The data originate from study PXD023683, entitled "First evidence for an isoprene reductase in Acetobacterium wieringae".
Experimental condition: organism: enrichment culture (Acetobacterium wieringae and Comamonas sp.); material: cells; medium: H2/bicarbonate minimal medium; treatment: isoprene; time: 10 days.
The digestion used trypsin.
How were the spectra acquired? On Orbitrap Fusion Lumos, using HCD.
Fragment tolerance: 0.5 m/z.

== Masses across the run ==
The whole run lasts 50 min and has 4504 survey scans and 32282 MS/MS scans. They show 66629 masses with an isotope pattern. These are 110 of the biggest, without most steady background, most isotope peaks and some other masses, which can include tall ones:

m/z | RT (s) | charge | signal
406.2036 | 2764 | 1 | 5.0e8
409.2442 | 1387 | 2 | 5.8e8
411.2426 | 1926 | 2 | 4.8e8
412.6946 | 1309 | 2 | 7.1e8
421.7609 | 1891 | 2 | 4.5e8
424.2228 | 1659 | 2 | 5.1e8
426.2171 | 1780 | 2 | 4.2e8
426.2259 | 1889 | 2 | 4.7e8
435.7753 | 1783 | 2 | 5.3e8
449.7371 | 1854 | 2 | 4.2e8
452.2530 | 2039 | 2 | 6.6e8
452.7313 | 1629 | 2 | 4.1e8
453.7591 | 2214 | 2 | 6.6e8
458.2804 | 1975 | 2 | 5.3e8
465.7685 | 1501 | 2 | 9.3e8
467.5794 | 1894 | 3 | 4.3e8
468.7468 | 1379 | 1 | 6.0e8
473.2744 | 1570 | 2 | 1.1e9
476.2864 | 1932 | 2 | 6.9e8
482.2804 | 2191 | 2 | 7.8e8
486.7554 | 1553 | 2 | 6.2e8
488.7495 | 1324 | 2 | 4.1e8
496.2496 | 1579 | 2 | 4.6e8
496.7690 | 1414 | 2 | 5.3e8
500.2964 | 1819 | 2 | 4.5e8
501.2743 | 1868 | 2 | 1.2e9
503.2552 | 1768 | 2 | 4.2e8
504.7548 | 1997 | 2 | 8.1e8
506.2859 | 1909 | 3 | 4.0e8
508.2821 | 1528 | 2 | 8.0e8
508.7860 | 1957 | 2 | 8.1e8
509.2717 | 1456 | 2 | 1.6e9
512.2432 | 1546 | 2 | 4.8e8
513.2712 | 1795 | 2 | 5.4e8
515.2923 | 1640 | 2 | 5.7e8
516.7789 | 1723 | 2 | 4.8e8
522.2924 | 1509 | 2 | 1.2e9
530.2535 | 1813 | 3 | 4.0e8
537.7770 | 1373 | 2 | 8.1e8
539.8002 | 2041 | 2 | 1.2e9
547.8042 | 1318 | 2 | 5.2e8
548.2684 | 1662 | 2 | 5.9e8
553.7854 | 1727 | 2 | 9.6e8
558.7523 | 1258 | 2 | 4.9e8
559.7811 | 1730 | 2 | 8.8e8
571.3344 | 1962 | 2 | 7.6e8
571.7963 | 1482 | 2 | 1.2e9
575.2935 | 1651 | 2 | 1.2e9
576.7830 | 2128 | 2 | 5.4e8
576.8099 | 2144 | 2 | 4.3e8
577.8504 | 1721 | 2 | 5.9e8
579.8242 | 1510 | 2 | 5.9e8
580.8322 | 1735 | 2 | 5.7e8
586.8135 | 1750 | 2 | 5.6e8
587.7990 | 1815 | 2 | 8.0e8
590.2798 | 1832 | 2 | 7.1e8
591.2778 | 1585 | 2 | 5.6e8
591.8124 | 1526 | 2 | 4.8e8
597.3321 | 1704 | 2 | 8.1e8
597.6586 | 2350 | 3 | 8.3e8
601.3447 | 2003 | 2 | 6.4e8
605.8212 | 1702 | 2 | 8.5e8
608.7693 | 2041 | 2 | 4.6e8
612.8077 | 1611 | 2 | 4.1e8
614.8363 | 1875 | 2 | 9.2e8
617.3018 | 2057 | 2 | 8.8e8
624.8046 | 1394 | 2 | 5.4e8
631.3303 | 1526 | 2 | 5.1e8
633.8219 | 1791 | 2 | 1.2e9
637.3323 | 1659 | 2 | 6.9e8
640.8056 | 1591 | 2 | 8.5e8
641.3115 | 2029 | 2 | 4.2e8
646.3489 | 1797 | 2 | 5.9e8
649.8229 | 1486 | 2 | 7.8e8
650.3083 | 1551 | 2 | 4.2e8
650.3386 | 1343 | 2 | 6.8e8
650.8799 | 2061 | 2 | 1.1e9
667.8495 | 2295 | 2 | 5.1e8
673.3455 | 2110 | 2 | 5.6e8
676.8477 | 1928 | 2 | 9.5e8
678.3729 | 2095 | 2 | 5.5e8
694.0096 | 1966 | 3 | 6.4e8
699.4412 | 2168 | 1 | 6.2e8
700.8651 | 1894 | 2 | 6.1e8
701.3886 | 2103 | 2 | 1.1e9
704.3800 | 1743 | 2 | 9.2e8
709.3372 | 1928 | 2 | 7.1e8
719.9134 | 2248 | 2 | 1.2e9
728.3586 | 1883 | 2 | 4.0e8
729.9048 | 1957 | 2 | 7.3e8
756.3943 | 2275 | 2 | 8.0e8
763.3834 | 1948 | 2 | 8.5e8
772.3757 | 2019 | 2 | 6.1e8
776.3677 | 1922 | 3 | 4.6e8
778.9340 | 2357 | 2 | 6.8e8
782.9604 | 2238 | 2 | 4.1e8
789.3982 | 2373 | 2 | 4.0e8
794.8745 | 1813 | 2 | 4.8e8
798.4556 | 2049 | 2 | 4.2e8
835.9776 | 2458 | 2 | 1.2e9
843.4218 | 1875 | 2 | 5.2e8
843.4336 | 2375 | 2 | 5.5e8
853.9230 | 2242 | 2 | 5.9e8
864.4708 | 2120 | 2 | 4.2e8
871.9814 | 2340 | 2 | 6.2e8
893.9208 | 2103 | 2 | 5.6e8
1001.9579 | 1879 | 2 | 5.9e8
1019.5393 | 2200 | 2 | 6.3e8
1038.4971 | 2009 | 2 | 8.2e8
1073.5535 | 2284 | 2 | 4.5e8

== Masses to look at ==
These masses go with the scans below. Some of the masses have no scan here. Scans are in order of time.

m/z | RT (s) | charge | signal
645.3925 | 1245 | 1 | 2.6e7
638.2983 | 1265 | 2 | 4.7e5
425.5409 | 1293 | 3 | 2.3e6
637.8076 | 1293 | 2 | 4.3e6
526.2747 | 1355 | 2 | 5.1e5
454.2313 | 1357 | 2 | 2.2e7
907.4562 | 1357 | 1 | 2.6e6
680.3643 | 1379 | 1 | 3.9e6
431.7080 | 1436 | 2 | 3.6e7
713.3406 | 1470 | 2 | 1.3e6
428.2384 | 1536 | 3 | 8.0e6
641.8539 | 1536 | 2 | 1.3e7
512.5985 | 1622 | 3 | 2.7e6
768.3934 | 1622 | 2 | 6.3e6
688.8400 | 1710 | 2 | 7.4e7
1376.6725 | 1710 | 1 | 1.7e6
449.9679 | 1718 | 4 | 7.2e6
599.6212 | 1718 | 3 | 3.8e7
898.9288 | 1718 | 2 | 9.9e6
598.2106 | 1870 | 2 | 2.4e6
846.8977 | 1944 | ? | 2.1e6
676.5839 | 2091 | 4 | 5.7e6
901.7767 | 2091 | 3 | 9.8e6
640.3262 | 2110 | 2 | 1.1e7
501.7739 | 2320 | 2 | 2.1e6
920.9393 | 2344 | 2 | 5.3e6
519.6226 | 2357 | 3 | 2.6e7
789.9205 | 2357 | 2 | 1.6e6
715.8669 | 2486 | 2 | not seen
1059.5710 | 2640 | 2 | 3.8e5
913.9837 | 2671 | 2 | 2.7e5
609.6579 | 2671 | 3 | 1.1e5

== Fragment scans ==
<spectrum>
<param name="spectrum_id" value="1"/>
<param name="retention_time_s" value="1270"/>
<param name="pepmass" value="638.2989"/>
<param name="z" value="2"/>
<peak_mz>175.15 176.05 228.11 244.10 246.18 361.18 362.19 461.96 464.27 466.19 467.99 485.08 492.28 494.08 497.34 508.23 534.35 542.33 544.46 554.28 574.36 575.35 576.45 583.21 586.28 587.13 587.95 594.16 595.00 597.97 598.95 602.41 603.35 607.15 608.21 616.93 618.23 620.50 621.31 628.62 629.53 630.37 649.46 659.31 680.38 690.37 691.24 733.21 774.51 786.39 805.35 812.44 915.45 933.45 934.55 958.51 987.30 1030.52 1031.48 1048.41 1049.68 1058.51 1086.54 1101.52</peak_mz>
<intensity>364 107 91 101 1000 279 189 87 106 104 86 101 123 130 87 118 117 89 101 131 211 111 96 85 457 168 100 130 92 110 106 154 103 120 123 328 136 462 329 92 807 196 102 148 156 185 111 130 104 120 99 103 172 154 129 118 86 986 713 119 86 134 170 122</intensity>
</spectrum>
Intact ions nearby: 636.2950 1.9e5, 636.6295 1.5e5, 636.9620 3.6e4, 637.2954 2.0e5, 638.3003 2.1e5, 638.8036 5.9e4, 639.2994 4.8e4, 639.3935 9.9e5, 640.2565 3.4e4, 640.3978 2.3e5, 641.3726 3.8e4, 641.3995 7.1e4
Peaks accounted for:
y1	175.15
b2	228.11
y2	246.18
y3	361.18
b5	586.28
b5 iso1	587.13
y5	603.35
precursor-H2O++	629.53
y6	690.37
b7	786.39
y7	805.35
b8	915.45
b9	1030.52
b9 iso1	1031.48
y9	1048.41
b10	1101.52
Putative IDs:
- ARNEDSIEN[Deamidated]AR - 99%

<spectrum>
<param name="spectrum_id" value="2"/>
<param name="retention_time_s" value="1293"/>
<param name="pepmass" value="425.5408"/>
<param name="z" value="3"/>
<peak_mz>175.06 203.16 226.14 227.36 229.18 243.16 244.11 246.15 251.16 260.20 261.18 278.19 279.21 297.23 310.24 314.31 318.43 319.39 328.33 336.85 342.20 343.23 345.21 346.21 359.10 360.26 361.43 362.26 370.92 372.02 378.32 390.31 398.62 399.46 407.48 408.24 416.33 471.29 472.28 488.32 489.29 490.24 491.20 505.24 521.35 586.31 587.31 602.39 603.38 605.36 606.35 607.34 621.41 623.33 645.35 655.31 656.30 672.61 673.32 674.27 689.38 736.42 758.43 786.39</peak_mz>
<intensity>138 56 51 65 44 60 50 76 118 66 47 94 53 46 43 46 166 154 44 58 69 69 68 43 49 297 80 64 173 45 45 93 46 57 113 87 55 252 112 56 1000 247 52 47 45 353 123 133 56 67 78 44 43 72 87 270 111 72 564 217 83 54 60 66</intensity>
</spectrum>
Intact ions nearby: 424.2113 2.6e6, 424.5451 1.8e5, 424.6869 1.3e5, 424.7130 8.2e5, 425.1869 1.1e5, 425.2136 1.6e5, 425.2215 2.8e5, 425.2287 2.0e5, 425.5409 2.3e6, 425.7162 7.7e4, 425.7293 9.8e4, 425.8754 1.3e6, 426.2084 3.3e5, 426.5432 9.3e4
Relative to scan 1, this peptide measures about 0.98 Da lighter. Shared peaks include that scan's b5, b7, y1 and y2.
Peaks accounted for:
y1	175.06
y2-NH3	229.18
y2	246.15
a3	314.31
y6++	345.21
y3	360.26
y3 iso1	361.43
b4	471.29
y4	489.29
y4 iso1	490.24
b5	586.31
b5 iso1	587.31
y5	602.39
y5 iso1	603.38
b6-H2O	655.31
b6-H2O iso1	656.30
b6	673.32
b6 iso1	674.27
y6	689.38
b7	786.39
Putative IDs:
- ARNEDSIENAR - 99%

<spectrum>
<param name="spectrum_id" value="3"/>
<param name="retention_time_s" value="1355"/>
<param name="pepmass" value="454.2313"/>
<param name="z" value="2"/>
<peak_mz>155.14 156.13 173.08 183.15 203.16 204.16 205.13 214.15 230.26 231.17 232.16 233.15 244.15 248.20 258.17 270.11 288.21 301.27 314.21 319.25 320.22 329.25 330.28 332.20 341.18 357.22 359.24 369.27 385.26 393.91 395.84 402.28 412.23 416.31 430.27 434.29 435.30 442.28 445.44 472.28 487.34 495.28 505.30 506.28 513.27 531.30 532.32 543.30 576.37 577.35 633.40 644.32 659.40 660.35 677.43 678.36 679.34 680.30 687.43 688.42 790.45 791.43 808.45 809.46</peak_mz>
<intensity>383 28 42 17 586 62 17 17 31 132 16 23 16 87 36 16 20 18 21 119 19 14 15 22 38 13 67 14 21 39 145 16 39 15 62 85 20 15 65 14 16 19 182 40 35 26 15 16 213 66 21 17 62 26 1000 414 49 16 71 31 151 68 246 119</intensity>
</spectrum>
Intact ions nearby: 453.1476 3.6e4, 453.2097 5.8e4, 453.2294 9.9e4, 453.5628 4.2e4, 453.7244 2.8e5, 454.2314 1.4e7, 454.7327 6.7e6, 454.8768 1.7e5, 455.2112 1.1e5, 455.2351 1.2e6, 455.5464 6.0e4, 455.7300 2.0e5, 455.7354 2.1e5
Peaks accounted for:
a2	203.16
y2-H2O	230.26
b2	231.17
y2	248.20
b3-H2O	314.21
y3	319.25
b3	332.20
b4-H2O	385.26
y8-H2O++	395.84
y4	434.29
y4 iso1	435.30
precursor-H2O++	445.44
y5	505.30
y5 iso1	506.28
y6	576.37
y6 iso1	577.35
y7-H2O	659.40
y7	677.43
y7 iso1	678.36
y8-H2O	790.45
y8	808.45
y8 iso1	809.46
Putative IDs:
- VMTAADATK - 99%

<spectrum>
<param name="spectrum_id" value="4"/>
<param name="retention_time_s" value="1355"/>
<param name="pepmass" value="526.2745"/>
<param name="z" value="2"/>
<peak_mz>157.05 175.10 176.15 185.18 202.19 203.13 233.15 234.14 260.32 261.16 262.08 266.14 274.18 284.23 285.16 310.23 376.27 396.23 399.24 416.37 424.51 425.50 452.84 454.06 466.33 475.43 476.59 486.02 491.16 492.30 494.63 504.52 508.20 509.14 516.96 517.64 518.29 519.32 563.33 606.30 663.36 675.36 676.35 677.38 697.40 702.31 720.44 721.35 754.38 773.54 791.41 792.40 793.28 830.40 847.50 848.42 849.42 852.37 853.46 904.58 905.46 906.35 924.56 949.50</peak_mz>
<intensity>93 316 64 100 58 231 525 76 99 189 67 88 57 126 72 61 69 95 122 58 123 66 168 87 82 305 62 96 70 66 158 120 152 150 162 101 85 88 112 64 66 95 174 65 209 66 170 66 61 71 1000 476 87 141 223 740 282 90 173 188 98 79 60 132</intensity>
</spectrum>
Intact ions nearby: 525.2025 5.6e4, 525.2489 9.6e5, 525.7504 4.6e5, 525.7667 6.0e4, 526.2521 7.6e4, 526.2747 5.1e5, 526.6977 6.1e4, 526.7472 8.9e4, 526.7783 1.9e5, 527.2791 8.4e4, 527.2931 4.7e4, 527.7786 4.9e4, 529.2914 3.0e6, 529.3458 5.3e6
Peaks accounted for:
a2	233.15
b2	261.16
y3	376.27
y7++	396.23
y8++	452.84
y5	606.30
b6	676.35
b6 iso1	677.38
y6-H2O	702.31
y6	720.44
y6 iso1	721.35
y7-H2O	773.54
y7	791.41
y7 iso1	792.40
y8	904.58
Putative IDs:
- FLANDDTKK - 98%

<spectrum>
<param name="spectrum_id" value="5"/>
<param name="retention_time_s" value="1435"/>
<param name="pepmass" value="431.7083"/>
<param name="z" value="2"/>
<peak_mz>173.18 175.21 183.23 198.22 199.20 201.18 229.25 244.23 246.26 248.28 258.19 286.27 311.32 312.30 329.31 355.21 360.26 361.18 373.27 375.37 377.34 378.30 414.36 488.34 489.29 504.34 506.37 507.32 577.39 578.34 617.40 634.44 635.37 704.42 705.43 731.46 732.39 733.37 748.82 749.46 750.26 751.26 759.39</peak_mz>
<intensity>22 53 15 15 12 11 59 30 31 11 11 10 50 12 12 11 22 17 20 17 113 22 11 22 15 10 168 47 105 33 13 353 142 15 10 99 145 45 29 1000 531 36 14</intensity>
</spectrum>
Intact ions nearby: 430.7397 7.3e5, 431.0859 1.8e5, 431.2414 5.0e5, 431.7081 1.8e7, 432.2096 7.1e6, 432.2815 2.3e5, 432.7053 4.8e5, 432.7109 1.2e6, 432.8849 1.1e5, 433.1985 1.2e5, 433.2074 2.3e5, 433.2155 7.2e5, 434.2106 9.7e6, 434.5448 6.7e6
Peaks accounted for: -
Putative IDs: no reliable match

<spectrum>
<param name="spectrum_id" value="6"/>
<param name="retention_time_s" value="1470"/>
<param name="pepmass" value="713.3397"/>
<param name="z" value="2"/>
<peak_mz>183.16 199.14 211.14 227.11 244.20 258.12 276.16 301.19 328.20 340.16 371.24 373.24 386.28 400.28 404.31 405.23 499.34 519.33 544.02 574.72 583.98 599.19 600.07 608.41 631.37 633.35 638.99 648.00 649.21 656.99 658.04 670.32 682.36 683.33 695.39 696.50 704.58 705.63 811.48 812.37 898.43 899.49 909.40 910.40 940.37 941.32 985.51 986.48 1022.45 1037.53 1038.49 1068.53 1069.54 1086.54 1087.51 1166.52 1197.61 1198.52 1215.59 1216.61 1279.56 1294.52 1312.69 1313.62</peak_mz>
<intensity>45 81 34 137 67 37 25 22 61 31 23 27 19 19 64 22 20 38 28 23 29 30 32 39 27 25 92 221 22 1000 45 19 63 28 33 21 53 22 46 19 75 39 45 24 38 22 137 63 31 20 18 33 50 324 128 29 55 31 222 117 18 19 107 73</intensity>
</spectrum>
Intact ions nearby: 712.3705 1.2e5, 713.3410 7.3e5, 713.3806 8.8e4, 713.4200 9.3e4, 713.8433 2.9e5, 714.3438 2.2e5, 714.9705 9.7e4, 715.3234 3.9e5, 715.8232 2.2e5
Peaks accounted for:
a2	183.16
b2	211.14
y2-H2O	258.12
y2	276.16
b3	340.16
y3-H2O	386.28
y3	404.31
y3 iso1	405.23
y4	519.33
y10++	608.41
y11-H2O++	648.00
y11++	656.99
y5	682.36
y5 iso1	683.33
precursor-H2O++	704.58
y6	811.48
y6 iso1	812.37
y7	898.43
y7 iso1	899.49
y8	985.51
y8 iso1	986.48
b9	1022.45
y9-H2O	1068.53
y9-NH3	1069.54
y9	1086.54
y9 iso1	1087.51
y10-H2O	1197.61
y10	1215.59
y10 iso1	1216.61
b11	1279.56
y11	1312.69
y11 iso1	1313.62
Putative IDs:
- IPETSSEYDKEK - 99%

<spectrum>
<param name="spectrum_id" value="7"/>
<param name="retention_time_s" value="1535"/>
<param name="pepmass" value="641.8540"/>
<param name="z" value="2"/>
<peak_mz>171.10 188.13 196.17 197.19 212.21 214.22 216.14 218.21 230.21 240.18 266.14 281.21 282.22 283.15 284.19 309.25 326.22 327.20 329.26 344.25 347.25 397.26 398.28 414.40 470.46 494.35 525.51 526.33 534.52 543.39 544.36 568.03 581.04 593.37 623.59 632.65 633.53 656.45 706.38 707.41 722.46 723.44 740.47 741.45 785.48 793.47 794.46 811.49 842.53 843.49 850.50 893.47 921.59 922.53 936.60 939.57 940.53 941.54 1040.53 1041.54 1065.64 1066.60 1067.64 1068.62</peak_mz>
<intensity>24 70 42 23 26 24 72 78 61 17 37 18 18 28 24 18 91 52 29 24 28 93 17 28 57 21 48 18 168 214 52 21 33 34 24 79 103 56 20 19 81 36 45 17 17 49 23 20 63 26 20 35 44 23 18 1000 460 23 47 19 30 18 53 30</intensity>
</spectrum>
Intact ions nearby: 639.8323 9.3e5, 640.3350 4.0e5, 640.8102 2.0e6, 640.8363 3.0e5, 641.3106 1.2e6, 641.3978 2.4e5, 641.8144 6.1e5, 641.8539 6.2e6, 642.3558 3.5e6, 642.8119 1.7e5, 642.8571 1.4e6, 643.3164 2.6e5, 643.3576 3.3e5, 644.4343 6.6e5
Peaks accounted for:
a2	188.13
b2	216.14
y2	218.21
b3-H2O	326.22
y3-H2O	329.26
b3	344.25
y3	347.25
y10++	534.52
y5	543.39
y5 iso1	544.36
y6	656.45
b7-H2O	722.46
b7	740.47
b7 iso1	741.45
y8	842.53
y8 iso1	843.49
y9-H2O	921.59
b9	936.60
y9	939.57
y9 iso1	940.53
b10	1065.64
b10 iso1	1066.60
y10	1067.64
y10 iso1	1068.62
Putative IDs:
- NTKPGELPVEAK - 99%

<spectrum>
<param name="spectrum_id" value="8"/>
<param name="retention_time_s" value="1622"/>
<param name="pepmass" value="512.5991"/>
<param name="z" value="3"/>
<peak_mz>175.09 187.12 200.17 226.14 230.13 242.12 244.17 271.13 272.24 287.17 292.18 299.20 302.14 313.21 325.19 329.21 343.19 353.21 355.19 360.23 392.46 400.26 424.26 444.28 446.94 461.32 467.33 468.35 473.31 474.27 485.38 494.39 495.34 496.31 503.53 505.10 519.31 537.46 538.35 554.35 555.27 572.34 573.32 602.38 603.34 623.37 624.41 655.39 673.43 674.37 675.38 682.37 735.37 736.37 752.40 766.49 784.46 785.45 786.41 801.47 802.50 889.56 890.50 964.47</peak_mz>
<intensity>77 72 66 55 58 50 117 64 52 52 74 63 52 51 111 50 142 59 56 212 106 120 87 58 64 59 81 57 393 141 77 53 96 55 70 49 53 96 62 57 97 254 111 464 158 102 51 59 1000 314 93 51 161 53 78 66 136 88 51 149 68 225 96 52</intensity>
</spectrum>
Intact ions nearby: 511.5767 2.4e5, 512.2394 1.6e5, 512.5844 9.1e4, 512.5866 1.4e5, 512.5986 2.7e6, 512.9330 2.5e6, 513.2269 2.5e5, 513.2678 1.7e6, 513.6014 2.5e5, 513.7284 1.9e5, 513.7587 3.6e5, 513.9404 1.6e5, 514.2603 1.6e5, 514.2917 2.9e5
Peaks accounted for:
y1	175.09
b2-H2O	226.14
b2	244.17
b3-H2O	325.19
b3	343.19
y3	360.23
y7-H2O++	392.46
b4	444.28
y4	473.31
y4 iso1	474.27
b5-H2O	554.35
b5-NH3	555.27
b5	572.34
b5 iso1	573.32
y5	602.38
y5 iso1	603.34
y6-H2O	655.39
y6	673.43
y6 iso1	674.37
b6	735.37
b6 iso1	736.37
y7-NH3	784.46
y7-NH3 iso1	785.45
y7	801.47
y7 iso1	802.50
y8	964.47
Putative IDs:
- DKVTQYQAEINAR - 99%

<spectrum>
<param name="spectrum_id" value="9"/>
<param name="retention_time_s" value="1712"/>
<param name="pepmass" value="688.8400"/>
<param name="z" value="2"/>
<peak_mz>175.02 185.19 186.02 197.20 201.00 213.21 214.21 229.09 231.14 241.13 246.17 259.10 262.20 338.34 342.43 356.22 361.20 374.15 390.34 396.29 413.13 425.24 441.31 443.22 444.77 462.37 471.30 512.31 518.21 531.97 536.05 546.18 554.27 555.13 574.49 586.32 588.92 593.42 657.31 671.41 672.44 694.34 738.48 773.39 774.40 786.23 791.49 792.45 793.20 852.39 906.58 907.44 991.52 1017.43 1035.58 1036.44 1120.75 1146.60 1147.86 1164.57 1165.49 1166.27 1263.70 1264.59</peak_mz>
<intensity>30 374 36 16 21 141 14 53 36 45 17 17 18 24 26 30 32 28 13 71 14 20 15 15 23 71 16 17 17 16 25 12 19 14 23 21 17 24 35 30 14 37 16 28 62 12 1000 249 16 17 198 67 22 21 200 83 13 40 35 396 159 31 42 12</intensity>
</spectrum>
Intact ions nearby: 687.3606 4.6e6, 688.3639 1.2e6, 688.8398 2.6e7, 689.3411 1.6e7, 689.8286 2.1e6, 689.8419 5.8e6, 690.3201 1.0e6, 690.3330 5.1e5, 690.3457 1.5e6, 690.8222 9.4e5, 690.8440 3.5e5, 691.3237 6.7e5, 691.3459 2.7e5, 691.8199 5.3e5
Peaks accounted for:
a2	185.19
b2	213.21
y2	262.20
y3	361.20
y7++	396.29
y8-H2O++	444.77
y4	462.37
b5	586.32
y5	593.42
y6	694.34
y7-H2O	773.39
y7-NH3	774.40
y7	791.49
y7 iso1	792.45
y8	906.58
y8 iso1	907.44
y9	1035.58
y9 iso1	1036.44
y10-H2O	1146.60
y10	1164.57
y10 iso1	1165.49
y11	1263.70
y11 iso1	1264.59
Putative IDs:
- LVEEDPTMTVSR - 99%

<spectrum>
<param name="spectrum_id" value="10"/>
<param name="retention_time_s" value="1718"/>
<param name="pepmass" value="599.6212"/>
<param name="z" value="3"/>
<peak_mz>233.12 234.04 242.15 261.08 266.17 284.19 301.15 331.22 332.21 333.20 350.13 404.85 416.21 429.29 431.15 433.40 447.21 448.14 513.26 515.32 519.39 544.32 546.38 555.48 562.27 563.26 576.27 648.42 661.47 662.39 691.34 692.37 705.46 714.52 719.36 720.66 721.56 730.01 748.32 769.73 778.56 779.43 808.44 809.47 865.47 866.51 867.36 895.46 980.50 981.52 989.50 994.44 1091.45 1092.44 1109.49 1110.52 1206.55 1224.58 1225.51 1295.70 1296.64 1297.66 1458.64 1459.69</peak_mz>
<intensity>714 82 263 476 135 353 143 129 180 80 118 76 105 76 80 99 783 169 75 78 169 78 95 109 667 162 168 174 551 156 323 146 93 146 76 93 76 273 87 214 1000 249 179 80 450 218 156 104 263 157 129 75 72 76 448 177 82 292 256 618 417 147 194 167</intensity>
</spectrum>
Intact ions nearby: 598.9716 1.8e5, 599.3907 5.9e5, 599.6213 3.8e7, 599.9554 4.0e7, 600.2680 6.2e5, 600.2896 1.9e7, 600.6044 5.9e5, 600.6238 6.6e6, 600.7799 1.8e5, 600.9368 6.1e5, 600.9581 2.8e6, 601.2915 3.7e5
Peaks accounted for:
b2	242.15
y2-H2O	266.17
y2	284.19
y5++	331.22
y6++	404.85
y3-H2O	429.29
y7++	433.40
y3	447.21
y3 iso1	448.14
y13+++	519.39
y4-H2O	544.32
y9-H2O++	546.38
y9++	555.48
y4	562.27
y4 iso1	563.26
y11++	648.42
y5	661.47
y5 iso1	662.39
y12++	730.01
b13-H2O++	748.32
y13++	778.56
y6	808.44
y6 iso1	809.47
y7	865.47
y7 iso1	866.51
y8	980.50
y8 iso1	981.52
b9	989.50
y9-H2O	1091.45
y9-NH3	1092.44
y9	1109.49
y9 iso1	1110.52
y10-H2O	1206.55
y10	1224.58
y10 iso1	1225.51
y11	1295.70
y11 iso1	1296.64
y12	1458.64
y12 iso1	1459.69
Putative IDs:
- LKPYADEDGFVDYHK - 99%

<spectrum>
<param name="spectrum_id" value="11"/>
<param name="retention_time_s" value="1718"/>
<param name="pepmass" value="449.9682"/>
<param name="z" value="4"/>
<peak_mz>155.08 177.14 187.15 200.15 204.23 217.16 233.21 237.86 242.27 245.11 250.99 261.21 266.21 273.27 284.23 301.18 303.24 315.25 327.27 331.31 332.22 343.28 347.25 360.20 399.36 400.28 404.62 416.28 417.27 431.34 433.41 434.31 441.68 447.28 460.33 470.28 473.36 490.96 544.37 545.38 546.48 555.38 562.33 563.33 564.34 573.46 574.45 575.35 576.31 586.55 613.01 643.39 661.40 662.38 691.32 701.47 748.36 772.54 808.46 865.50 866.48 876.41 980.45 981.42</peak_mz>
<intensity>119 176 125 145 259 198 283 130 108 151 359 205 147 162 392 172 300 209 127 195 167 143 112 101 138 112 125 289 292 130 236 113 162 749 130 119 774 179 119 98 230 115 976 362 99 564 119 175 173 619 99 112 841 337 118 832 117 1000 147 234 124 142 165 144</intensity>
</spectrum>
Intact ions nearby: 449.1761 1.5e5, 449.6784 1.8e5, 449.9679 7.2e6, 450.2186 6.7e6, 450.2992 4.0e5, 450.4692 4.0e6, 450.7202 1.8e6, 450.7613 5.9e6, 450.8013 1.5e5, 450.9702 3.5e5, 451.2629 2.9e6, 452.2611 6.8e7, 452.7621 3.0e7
The same neutral mass as scan 10, in a different charge state and at about the same time. Shared peaks include scan 10's y3, y4, y5, y5++, y6, y7, y7++ and y8.
Peaks accounted for:
b2	242.27
y2-H2O	266.21
y2	284.23
y5++	331.31
y7++	433.41
y3	447.28
y8++	490.96
y9++ or b5-H2O	555.38
y4	562.33
y4 iso1	563.33
b5	573.46
b5 iso1	574.45
y10++	613.01
y5-H2O	643.39
y5	661.40
y5 iso1	662.38
y6	808.46
y7	865.50
y7 iso1	866.48
y8	980.45
Putative IDs:
- LKPYADEDGFVDYHK - 99%

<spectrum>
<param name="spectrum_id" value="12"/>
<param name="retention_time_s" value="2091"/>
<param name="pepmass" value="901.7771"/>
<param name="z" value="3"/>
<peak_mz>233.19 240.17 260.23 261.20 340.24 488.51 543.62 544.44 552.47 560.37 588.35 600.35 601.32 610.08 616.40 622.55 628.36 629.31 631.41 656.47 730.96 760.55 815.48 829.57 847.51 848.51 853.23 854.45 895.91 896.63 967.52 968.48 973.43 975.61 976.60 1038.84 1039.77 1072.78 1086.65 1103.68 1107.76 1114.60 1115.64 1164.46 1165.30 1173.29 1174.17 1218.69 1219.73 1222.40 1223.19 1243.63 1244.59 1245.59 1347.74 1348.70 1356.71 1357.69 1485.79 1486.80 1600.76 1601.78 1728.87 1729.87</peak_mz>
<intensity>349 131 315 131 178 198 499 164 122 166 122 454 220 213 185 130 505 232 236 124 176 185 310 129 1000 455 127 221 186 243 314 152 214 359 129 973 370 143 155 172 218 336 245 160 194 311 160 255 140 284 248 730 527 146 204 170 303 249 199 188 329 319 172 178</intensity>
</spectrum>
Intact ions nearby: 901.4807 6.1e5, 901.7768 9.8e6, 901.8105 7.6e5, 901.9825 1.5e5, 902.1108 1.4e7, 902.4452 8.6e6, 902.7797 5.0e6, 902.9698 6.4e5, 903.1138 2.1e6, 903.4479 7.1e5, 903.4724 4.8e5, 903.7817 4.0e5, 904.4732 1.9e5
Peaks accounted for:
a2	233.19
y2	260.23
y9++	488.51
y10++	552.47
y5	560.37
a5	600.35
y11++	610.08
b10++	622.55
b5	628.36
b5 iso1	629.31
y6	631.41
y13++	730.96
y7	760.55
b21+++ or y21+++	815.48
y8-H2O	829.57
y8	847.51
y8 iso1	848.51
b22+++ or y22+++	853.23
b7	854.45
precursor-H2O+++	895.91
b8	967.52
b8 iso1	968.48
y9	975.61
y9 iso1	976.60
y18++	1038.84
b18++	1072.78
y10-NH3	1086.65
y10	1103.68
b9	1114.60
b9 iso1	1115.64
b20++	1173.29
y11	1218.69
y11 iso1	1219.73
y21++ or b21++	1222.40
b10	1243.63
b10 iso1	1244.59
y12	1347.74
y12 iso1	1348.70
b11	1356.71
b11 iso1	1357.69
b12	1485.79
b12 iso1	1486.80
b13	1600.76
b13 iso1	1601.78
b14	1728.87
b14 iso1	1729.87
Putative IDs:
- FIDDHPELFEIEDQKSEASNVLK - 99%

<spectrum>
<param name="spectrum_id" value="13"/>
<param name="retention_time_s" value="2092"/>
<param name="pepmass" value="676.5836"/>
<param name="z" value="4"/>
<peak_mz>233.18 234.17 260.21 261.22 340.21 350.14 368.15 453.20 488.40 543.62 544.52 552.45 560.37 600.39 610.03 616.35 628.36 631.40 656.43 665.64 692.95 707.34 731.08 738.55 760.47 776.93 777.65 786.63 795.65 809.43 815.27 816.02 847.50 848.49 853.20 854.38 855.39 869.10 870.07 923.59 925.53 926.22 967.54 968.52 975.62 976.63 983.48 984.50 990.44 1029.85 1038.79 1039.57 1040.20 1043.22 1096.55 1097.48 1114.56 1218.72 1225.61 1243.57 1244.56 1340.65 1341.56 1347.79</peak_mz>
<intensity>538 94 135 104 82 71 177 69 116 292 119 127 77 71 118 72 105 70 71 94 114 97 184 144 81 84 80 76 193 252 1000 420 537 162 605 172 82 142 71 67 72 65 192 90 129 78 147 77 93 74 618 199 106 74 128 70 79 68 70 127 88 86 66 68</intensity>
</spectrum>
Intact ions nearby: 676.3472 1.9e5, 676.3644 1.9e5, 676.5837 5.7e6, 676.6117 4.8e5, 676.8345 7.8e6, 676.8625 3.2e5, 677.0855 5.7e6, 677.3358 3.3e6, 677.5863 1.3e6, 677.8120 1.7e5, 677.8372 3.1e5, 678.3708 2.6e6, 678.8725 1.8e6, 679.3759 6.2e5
Same neutral mass as scan 12, at another charge and at about the same time. The peaks in common include scan 12's y9, y9++, y10++, y11, y11++, y12, y13++ and y18++.
Peaks accounted for:
a2	233.18
y2	260.21
y9++	488.40
y10++	552.45
y5	560.37
y11++	610.03
b5	628.36
y6	631.40
y18+++	692.95
b6-H2O	707.34
y13++	731.08
y19+++ or b19-H2O+++	738.55
y7	760.47
y14-H2O++	786.63
y14++	795.65
y21+++	815.27
y8	847.50
y8 iso1	848.49
b22+++ or y22+++	853.20
y15++	869.10
y16++	925.53
b8	967.54
b8 iso1	968.52
y9	975.62
y9 iso1	976.63
y17++	990.44
y18++	1038.79
b9-H2O	1096.55
b9-H2O iso1	1097.48
b9	1114.56
y11	1218.72
b10-H2O	1225.61
b10	1243.57
b10 iso1	1244.56
y12	1347.79
Putative IDs:
- FIDDHPELFEIEDQKSEASNVLK - 99%

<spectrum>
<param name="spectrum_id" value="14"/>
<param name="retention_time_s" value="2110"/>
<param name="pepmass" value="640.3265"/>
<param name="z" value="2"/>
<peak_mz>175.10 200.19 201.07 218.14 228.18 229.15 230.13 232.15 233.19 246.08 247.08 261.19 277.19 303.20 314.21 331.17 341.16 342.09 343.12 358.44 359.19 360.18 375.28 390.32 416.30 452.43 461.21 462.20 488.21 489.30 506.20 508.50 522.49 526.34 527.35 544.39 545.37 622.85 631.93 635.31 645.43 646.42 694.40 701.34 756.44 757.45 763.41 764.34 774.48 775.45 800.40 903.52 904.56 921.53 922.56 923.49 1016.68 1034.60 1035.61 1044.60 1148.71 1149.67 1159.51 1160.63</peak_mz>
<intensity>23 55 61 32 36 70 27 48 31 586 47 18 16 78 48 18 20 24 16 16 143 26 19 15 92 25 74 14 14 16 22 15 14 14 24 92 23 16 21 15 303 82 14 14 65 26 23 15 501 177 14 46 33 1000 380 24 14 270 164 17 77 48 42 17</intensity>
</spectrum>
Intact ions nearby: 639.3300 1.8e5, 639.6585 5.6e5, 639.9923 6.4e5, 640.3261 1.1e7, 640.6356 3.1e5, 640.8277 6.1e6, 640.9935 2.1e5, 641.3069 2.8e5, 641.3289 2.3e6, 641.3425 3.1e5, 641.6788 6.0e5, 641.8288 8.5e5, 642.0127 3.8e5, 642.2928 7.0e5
Peaks accounted for:
y1	175.10
a2	218.14
b2-H2O	228.18
b2-NH3	229.15
y2	232.15
b2	246.08
y3	303.20
y6-H2O++	314.21
b3-NH3	342.09
b3	359.19
b3 iso1	360.18
y4	416.30
y8++	461.21
b4-NH3	489.30
b4	506.20
y5-NH3	527.35
y5	544.39
y5 iso1	545.37
b5	635.31
y6	645.43
y6 iso1	646.42
y7-H2O	756.44
y7	774.48
y7 iso1	775.45
y8-H2O	903.52
y8	921.53
y8 iso1	922.56
y9	1034.60
y9 iso1	1035.61
y10	1148.71
y10 iso1	1149.67
Putative IDs:
- MNIFETQIAGR - 99%

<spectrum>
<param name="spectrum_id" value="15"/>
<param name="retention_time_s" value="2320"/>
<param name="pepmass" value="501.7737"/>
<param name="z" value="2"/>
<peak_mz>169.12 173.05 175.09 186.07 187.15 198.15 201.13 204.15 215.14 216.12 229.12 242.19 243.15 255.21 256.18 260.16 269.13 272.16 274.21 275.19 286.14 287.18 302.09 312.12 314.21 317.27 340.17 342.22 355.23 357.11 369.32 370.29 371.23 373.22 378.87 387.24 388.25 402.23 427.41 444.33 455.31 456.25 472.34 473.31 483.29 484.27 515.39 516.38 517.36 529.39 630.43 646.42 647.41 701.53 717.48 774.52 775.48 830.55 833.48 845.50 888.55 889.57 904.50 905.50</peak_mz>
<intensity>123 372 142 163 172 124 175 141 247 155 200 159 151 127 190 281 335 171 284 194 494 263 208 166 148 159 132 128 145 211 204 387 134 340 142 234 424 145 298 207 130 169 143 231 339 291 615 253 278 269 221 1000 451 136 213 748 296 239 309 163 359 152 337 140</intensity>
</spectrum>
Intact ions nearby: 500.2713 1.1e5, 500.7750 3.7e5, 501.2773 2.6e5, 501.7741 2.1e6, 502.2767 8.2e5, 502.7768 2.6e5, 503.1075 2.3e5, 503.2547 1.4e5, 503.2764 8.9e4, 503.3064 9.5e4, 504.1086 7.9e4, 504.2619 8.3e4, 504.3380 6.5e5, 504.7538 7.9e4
Peaks accounted for:
a2	201.13
b2	229.12
y2-H2O	242.19
y2	260.16
b3-NH3	269.13
b3	286.14
b4-NH3	340.17
b4	357.11
y3	373.22
y4	444.33
y5	515.39
y5 iso1	516.38
b7	630.43
y6	646.42
y6 iso1	647.41
y7	717.48
y8	774.52
y8 iso1	775.48
y9	888.55
y9 iso1	889.57
Putative IDs:
- [Carbamyl]-ANGAMAALLK - 85%

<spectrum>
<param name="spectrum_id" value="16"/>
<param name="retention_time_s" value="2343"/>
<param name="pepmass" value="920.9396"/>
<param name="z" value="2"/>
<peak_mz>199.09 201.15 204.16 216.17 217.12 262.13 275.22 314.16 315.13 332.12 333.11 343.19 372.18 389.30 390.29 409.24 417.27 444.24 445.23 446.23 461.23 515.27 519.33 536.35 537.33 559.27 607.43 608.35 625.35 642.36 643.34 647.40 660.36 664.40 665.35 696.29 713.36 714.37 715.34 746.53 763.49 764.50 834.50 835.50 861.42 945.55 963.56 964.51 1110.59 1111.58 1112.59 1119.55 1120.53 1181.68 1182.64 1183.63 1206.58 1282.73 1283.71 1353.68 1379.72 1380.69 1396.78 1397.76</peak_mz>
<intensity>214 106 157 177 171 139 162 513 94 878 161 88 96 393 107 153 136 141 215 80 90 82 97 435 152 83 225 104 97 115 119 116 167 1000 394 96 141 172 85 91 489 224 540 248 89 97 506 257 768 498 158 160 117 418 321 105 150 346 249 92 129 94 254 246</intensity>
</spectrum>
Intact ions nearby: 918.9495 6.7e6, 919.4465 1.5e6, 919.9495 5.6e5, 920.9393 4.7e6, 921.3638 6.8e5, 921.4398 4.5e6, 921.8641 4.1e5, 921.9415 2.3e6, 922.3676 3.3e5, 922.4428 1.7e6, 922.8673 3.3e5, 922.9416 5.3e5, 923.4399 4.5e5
Peaks accounted for:
b2-H2O	199.09
y2	204.16
b2	217.12
y3	275.22
b3-H2O	314.16
b3	332.12
y4	389.30
y4 iso1	390.29
a4	417.27
b4	445.23
b4 iso1	446.23
y5-NH3	519.33
y5	536.35
y5 iso1	537.33
b5	559.27
y6	607.43
y6 iso1	608.35
b6-H2O	642.36
b6-NH3	643.34
y7-NH3	647.40
b6	660.36
y7	664.40
y7 iso1	665.35
b7-H2O	713.36
b7-NH3	714.37
b7-NH3 iso1	715.34
y8-NH3 or y15-H2O++	746.53
y8	763.49
y8 iso1	764.50
y9	834.50
y9 iso1	835.50
b8-NH3	861.42
y10-H2O	945.55
y10	963.56
y10 iso1	964.51
y11	1110.59
y11 iso1	1111.58
y12	1181.68
y12 iso1	1182.64
a12	1206.58
y13	1282.73
y13 iso1	1283.71
y14-NH3	1379.72
y14-NH3 iso1	1380.69
y14	1396.78
y14 iso1	1397.76
Putative IDs:
- DTDLNTAFEAVGAFNAGK - 99%

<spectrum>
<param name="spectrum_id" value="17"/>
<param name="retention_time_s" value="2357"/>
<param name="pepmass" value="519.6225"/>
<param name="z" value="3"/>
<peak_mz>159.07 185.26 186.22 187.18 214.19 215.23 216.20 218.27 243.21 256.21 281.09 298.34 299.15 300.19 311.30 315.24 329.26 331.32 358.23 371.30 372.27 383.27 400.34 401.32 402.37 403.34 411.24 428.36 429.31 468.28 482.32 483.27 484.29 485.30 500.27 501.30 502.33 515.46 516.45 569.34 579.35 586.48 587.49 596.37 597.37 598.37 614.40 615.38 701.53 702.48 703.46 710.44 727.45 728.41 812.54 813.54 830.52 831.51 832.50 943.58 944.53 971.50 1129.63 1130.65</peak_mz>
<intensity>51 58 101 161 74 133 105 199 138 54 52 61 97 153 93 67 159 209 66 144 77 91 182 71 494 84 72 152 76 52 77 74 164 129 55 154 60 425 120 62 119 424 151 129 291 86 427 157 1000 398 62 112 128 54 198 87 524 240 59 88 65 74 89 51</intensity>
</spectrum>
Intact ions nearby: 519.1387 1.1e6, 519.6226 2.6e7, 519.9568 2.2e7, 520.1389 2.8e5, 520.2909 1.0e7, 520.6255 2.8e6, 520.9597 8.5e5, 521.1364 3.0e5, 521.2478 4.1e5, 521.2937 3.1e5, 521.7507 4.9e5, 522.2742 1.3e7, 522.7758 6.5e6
Peaks accounted for:
a2	187.18
b2	215.23
y2	218.27
b3-H2O	311.30
b3	329.26
y3	331.32
a4	400.34
y4	402.37
y4 iso1	403.34
b4-NH3	411.24
b4	428.36
b5-NH3	468.28
y5	515.46
y5 iso1	516.45
y6	586.48
y6 iso1	587.49
b6-H2O	596.37
b6-NH3	597.37
b6-NH3 iso1	598.37
b6	614.40
b6 iso1	615.38
y7	701.53
y7 iso1	702.48
b7-NH3	710.44
b7	727.45
b7 iso1	728.41
y8-H2O	812.54
y8-H2O iso1	813.54
y8	830.52
y8 iso1	831.51
y9	943.58
y9 iso1	944.53
b9	971.50
y11	1129.63
y11 iso1	1130.65
Putative IDs:
- ITNVGELEDALALAK - 99%

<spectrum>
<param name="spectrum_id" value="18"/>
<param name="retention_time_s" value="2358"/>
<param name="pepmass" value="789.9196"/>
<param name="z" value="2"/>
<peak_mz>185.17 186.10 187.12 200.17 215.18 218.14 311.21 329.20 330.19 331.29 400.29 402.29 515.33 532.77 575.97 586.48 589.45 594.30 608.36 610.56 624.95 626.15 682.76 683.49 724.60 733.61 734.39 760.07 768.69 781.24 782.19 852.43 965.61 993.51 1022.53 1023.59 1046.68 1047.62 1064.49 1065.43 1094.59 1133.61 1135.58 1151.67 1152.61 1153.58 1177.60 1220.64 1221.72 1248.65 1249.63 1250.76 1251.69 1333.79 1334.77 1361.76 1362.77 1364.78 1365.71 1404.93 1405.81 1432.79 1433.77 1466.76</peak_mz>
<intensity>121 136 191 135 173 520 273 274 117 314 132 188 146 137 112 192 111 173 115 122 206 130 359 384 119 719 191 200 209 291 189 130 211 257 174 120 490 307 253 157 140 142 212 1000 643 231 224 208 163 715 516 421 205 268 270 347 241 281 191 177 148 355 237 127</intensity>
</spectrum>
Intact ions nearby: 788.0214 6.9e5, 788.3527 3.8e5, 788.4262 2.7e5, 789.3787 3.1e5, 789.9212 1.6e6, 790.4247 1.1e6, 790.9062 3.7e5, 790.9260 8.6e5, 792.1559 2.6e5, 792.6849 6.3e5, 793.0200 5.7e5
Compared with scan 17, this peptide measures about 21.98 Da heavier. The peaks in common include scan 17's b2, b3, y2, y3, y4, y5 and y6. Moved by the same mass: scan 17's b9 to 993.51, y8 to 852.43, y9 to 965.61, y11 to 1151.67.
Peaks accounted for:
a2	187.12
y2-H2O	200.17
b2	215.18
y2	218.14
b3-H2O	311.21
b3	329.20
y3	331.29
a4	400.29
y4	402.29
y5	515.33
y6	586.48
y13++	682.76
y14-H2O++	724.60
y14++	733.61
precursor-H2O++	781.24
y8	852.43
y9	965.61
b9	993.51
b10	1064.49
b10 iso1	1065.43
y10	1094.59
y11-H2O	1133.61
y11	1151.67
y11 iso1	1152.61
b11	1177.60
a12	1220.64
b12	1248.65
b12 iso1	1249.63
y12	1250.76
y12 iso1	1251.69
a13	1333.79
b13	1361.76
b13 iso1	1362.77
y13	1364.78
y13 iso1	1365.71
b14	1432.79
b14 iso1	1433.77
Putative IDs:
- ITNVGELEDALALAK, carrying a sodium ion in place of a proton (+21.982 Da) at an undetermined site - 90%

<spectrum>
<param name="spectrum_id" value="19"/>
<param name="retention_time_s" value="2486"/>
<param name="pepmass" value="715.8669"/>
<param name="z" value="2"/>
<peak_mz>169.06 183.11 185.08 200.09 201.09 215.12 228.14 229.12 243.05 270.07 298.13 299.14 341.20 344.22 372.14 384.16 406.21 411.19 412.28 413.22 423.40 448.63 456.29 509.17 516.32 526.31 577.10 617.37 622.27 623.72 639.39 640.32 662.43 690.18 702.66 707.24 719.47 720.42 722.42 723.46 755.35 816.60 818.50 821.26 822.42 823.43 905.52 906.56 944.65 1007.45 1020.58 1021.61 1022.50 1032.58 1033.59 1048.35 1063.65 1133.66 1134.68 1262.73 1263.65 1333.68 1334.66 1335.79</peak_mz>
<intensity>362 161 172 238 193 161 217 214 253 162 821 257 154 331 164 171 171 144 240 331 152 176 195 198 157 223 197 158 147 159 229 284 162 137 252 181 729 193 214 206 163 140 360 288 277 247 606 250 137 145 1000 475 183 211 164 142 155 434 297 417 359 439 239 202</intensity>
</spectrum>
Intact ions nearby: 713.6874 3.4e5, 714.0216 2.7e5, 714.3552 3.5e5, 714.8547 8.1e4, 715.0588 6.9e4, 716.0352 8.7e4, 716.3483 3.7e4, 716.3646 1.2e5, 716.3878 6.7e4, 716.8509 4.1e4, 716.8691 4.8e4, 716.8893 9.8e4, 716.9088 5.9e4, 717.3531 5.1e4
Peaks accounted for:
b2	169.06
b3	298.13
b4	411.19
b5	526.31
y6	662.43
y7	719.47
y7 iso1	720.42
y8	818.50
y9	905.52
y9 iso1	906.56
y10	1020.58
y10 iso1	1021.61
y11	1133.66
y11 iso1	1134.68
y12	1262.73
y12 iso1	1263.65
y13	1333.68
y13 iso1	1334.66
Putative IDs:
- PAEIDSVGSLGVMR - 99%

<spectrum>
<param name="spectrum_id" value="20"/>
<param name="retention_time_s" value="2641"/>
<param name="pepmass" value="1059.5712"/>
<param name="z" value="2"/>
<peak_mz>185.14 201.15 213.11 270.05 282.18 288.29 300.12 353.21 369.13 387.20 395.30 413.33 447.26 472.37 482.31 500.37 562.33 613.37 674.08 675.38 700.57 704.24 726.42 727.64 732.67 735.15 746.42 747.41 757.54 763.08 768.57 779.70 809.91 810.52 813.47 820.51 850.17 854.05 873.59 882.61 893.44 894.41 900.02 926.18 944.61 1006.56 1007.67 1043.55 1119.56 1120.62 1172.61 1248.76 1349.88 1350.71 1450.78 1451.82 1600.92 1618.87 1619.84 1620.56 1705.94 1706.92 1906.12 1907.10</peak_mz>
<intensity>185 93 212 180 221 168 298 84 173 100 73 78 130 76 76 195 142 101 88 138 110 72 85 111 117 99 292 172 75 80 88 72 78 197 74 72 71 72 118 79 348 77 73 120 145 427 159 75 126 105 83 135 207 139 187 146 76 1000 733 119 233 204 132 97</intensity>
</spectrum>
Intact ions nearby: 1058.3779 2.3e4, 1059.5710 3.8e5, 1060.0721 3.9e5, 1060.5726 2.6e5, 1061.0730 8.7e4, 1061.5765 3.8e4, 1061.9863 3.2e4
Peaks accounted for:
a2	185.14
b2	213.11
b3-H2O	282.18
b3	300.12
b4-H2O	395.30
b4	413.33
y4	447.26
a5	472.37
b5-H2O	482.31
b5	500.37
y5	562.33
y6	675.38
y7	746.42
y7 iso1	747.41
y15++	809.91
y8	893.44
y8 iso1	894.41
y18-H2O++	944.61
y9	1006.56
y9 iso1	1007.67
y10	1119.56
y10 iso1	1120.62
y11	1248.76
y12	1349.88
y12 iso1	1350.71
y13	1450.78
y13 iso1	1451.82
y15-H2O	1600.92
y15	1618.87
y15 iso1	1619.84
y16	1705.94
y16 iso1	1706.92
y18	1906.12
y18 iso1	1907.10
Putative IDs:
- IVSLSPATTEILFALDQGDK - 99%

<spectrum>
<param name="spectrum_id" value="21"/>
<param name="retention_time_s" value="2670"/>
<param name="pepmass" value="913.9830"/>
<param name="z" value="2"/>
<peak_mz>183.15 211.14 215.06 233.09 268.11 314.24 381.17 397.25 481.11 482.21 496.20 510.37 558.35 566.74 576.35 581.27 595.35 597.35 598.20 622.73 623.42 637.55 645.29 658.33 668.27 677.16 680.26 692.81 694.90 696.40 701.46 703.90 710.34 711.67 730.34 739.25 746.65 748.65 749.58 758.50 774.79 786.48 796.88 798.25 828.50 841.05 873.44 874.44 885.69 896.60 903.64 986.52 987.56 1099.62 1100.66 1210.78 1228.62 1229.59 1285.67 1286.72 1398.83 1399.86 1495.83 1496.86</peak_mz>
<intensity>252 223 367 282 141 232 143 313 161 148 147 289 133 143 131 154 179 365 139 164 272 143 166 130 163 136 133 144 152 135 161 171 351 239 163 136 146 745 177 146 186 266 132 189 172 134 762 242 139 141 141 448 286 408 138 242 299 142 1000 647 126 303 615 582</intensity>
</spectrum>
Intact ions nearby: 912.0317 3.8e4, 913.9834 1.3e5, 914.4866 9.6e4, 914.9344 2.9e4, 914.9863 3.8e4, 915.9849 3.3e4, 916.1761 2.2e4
Peaks accounted for:
b2-H2O	215.06
b2	233.09
b3-H2O	314.24
y3	381.17
y4	496.20
b6-H2O	581.27
y5	597.35
y5 iso1	598.20
y6	710.34
y13++	748.65
y7	873.44
y7 iso1	874.44
y8	986.52
y8 iso1	987.56
y9	1099.62
y9 iso1	1100.66
y10	1228.62
y10 iso1	1229.59
y11	1285.67
y11 iso1	1286.72
y12	1398.83
y13	1495.83
y13 iso1	1496.86
Putative IDs:
- MTVPLGELIYITDAYK - 99%

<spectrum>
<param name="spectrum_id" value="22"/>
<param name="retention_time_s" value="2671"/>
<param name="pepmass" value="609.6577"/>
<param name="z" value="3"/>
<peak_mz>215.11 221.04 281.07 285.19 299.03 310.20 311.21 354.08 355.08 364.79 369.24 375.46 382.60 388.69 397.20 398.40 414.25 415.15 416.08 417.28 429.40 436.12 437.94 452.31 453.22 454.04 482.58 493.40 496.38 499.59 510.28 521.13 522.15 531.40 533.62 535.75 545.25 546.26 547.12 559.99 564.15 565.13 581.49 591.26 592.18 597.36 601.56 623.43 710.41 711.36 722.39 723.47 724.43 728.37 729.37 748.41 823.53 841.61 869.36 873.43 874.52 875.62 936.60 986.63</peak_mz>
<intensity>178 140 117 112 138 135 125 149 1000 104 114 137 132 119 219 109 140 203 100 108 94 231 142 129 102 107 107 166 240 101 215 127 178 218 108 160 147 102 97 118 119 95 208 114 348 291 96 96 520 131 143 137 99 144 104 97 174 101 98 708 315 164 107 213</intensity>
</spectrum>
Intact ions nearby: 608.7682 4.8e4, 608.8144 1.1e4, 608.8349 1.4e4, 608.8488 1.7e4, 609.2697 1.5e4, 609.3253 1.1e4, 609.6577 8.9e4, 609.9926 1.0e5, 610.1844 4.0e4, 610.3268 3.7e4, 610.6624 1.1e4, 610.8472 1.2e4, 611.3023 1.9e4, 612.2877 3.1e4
Same neutral mass as scan 21, in a different charge state and at about the same time. Recurring here: scan 21's y4, y5, y6, y7, y8 and y13++.
Peaks accounted for:
b2-H2O or b4++	215.11
y2	310.20
b4	429.40
y4	496.38
y5	597.36
y6	710.41
y6 iso1	711.36
b7	728.37
y13++	748.41
y7	873.43
y7 iso1	874.52
y8	986.63
Putative IDs:
- MTVPLGELIYITDAYK - 99%

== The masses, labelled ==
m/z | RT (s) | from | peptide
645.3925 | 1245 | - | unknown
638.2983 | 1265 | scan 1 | ARNEDSIEN[Deamidated]AR
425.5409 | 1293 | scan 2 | ARNEDSIENAR
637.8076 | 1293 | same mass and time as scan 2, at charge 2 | ARNEDSIENAR
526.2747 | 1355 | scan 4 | FLANDDTKK
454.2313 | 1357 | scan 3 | VMTAADATK
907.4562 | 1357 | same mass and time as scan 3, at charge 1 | VMTAADATK
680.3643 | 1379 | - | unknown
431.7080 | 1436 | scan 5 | unknown
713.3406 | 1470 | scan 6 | IPETSSEYDKEK
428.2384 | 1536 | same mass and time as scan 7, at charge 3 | NTKPGELPVEAK
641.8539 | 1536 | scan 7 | NTKPGELPVEAK
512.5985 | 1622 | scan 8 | DKVTQYQAEINAR
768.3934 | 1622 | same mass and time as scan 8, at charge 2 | DKVTQYQAEINAR
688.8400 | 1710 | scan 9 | LVEEDPTMTVSR
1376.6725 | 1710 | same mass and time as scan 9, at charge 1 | LVEEDPTMTVSR
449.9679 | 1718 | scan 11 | LKPYADEDGFVDYHK
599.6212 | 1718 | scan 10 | LKPYADEDGFVDYHK
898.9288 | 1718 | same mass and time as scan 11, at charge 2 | LKPYADEDGFVDYHK
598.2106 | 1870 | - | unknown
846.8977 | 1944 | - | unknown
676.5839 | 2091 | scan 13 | FIDDHPELFEIEDQKSEASNVLK
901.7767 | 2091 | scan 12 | FIDDHPELFEIEDQKSEASNVLK
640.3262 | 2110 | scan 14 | MNIFETQIAGR
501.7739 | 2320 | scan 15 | [Carbamyl]-ANGAMAALLK
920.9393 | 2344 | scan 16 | DTDLNTAFEAVGAFNAGK
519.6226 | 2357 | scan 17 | ITNVGELEDALALAK
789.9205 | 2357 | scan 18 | ITNVGELEDALALAK with a sodium ion in place of a proton (+21.982 Da); the site is not settled
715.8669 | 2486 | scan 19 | PAEIDSVGSLGVMR
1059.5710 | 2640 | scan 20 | IVSLSPATTEILFALDQGDK
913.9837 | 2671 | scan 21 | MTVPLGELIYITDAYK
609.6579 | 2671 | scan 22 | MTVPLGELIYITDAYK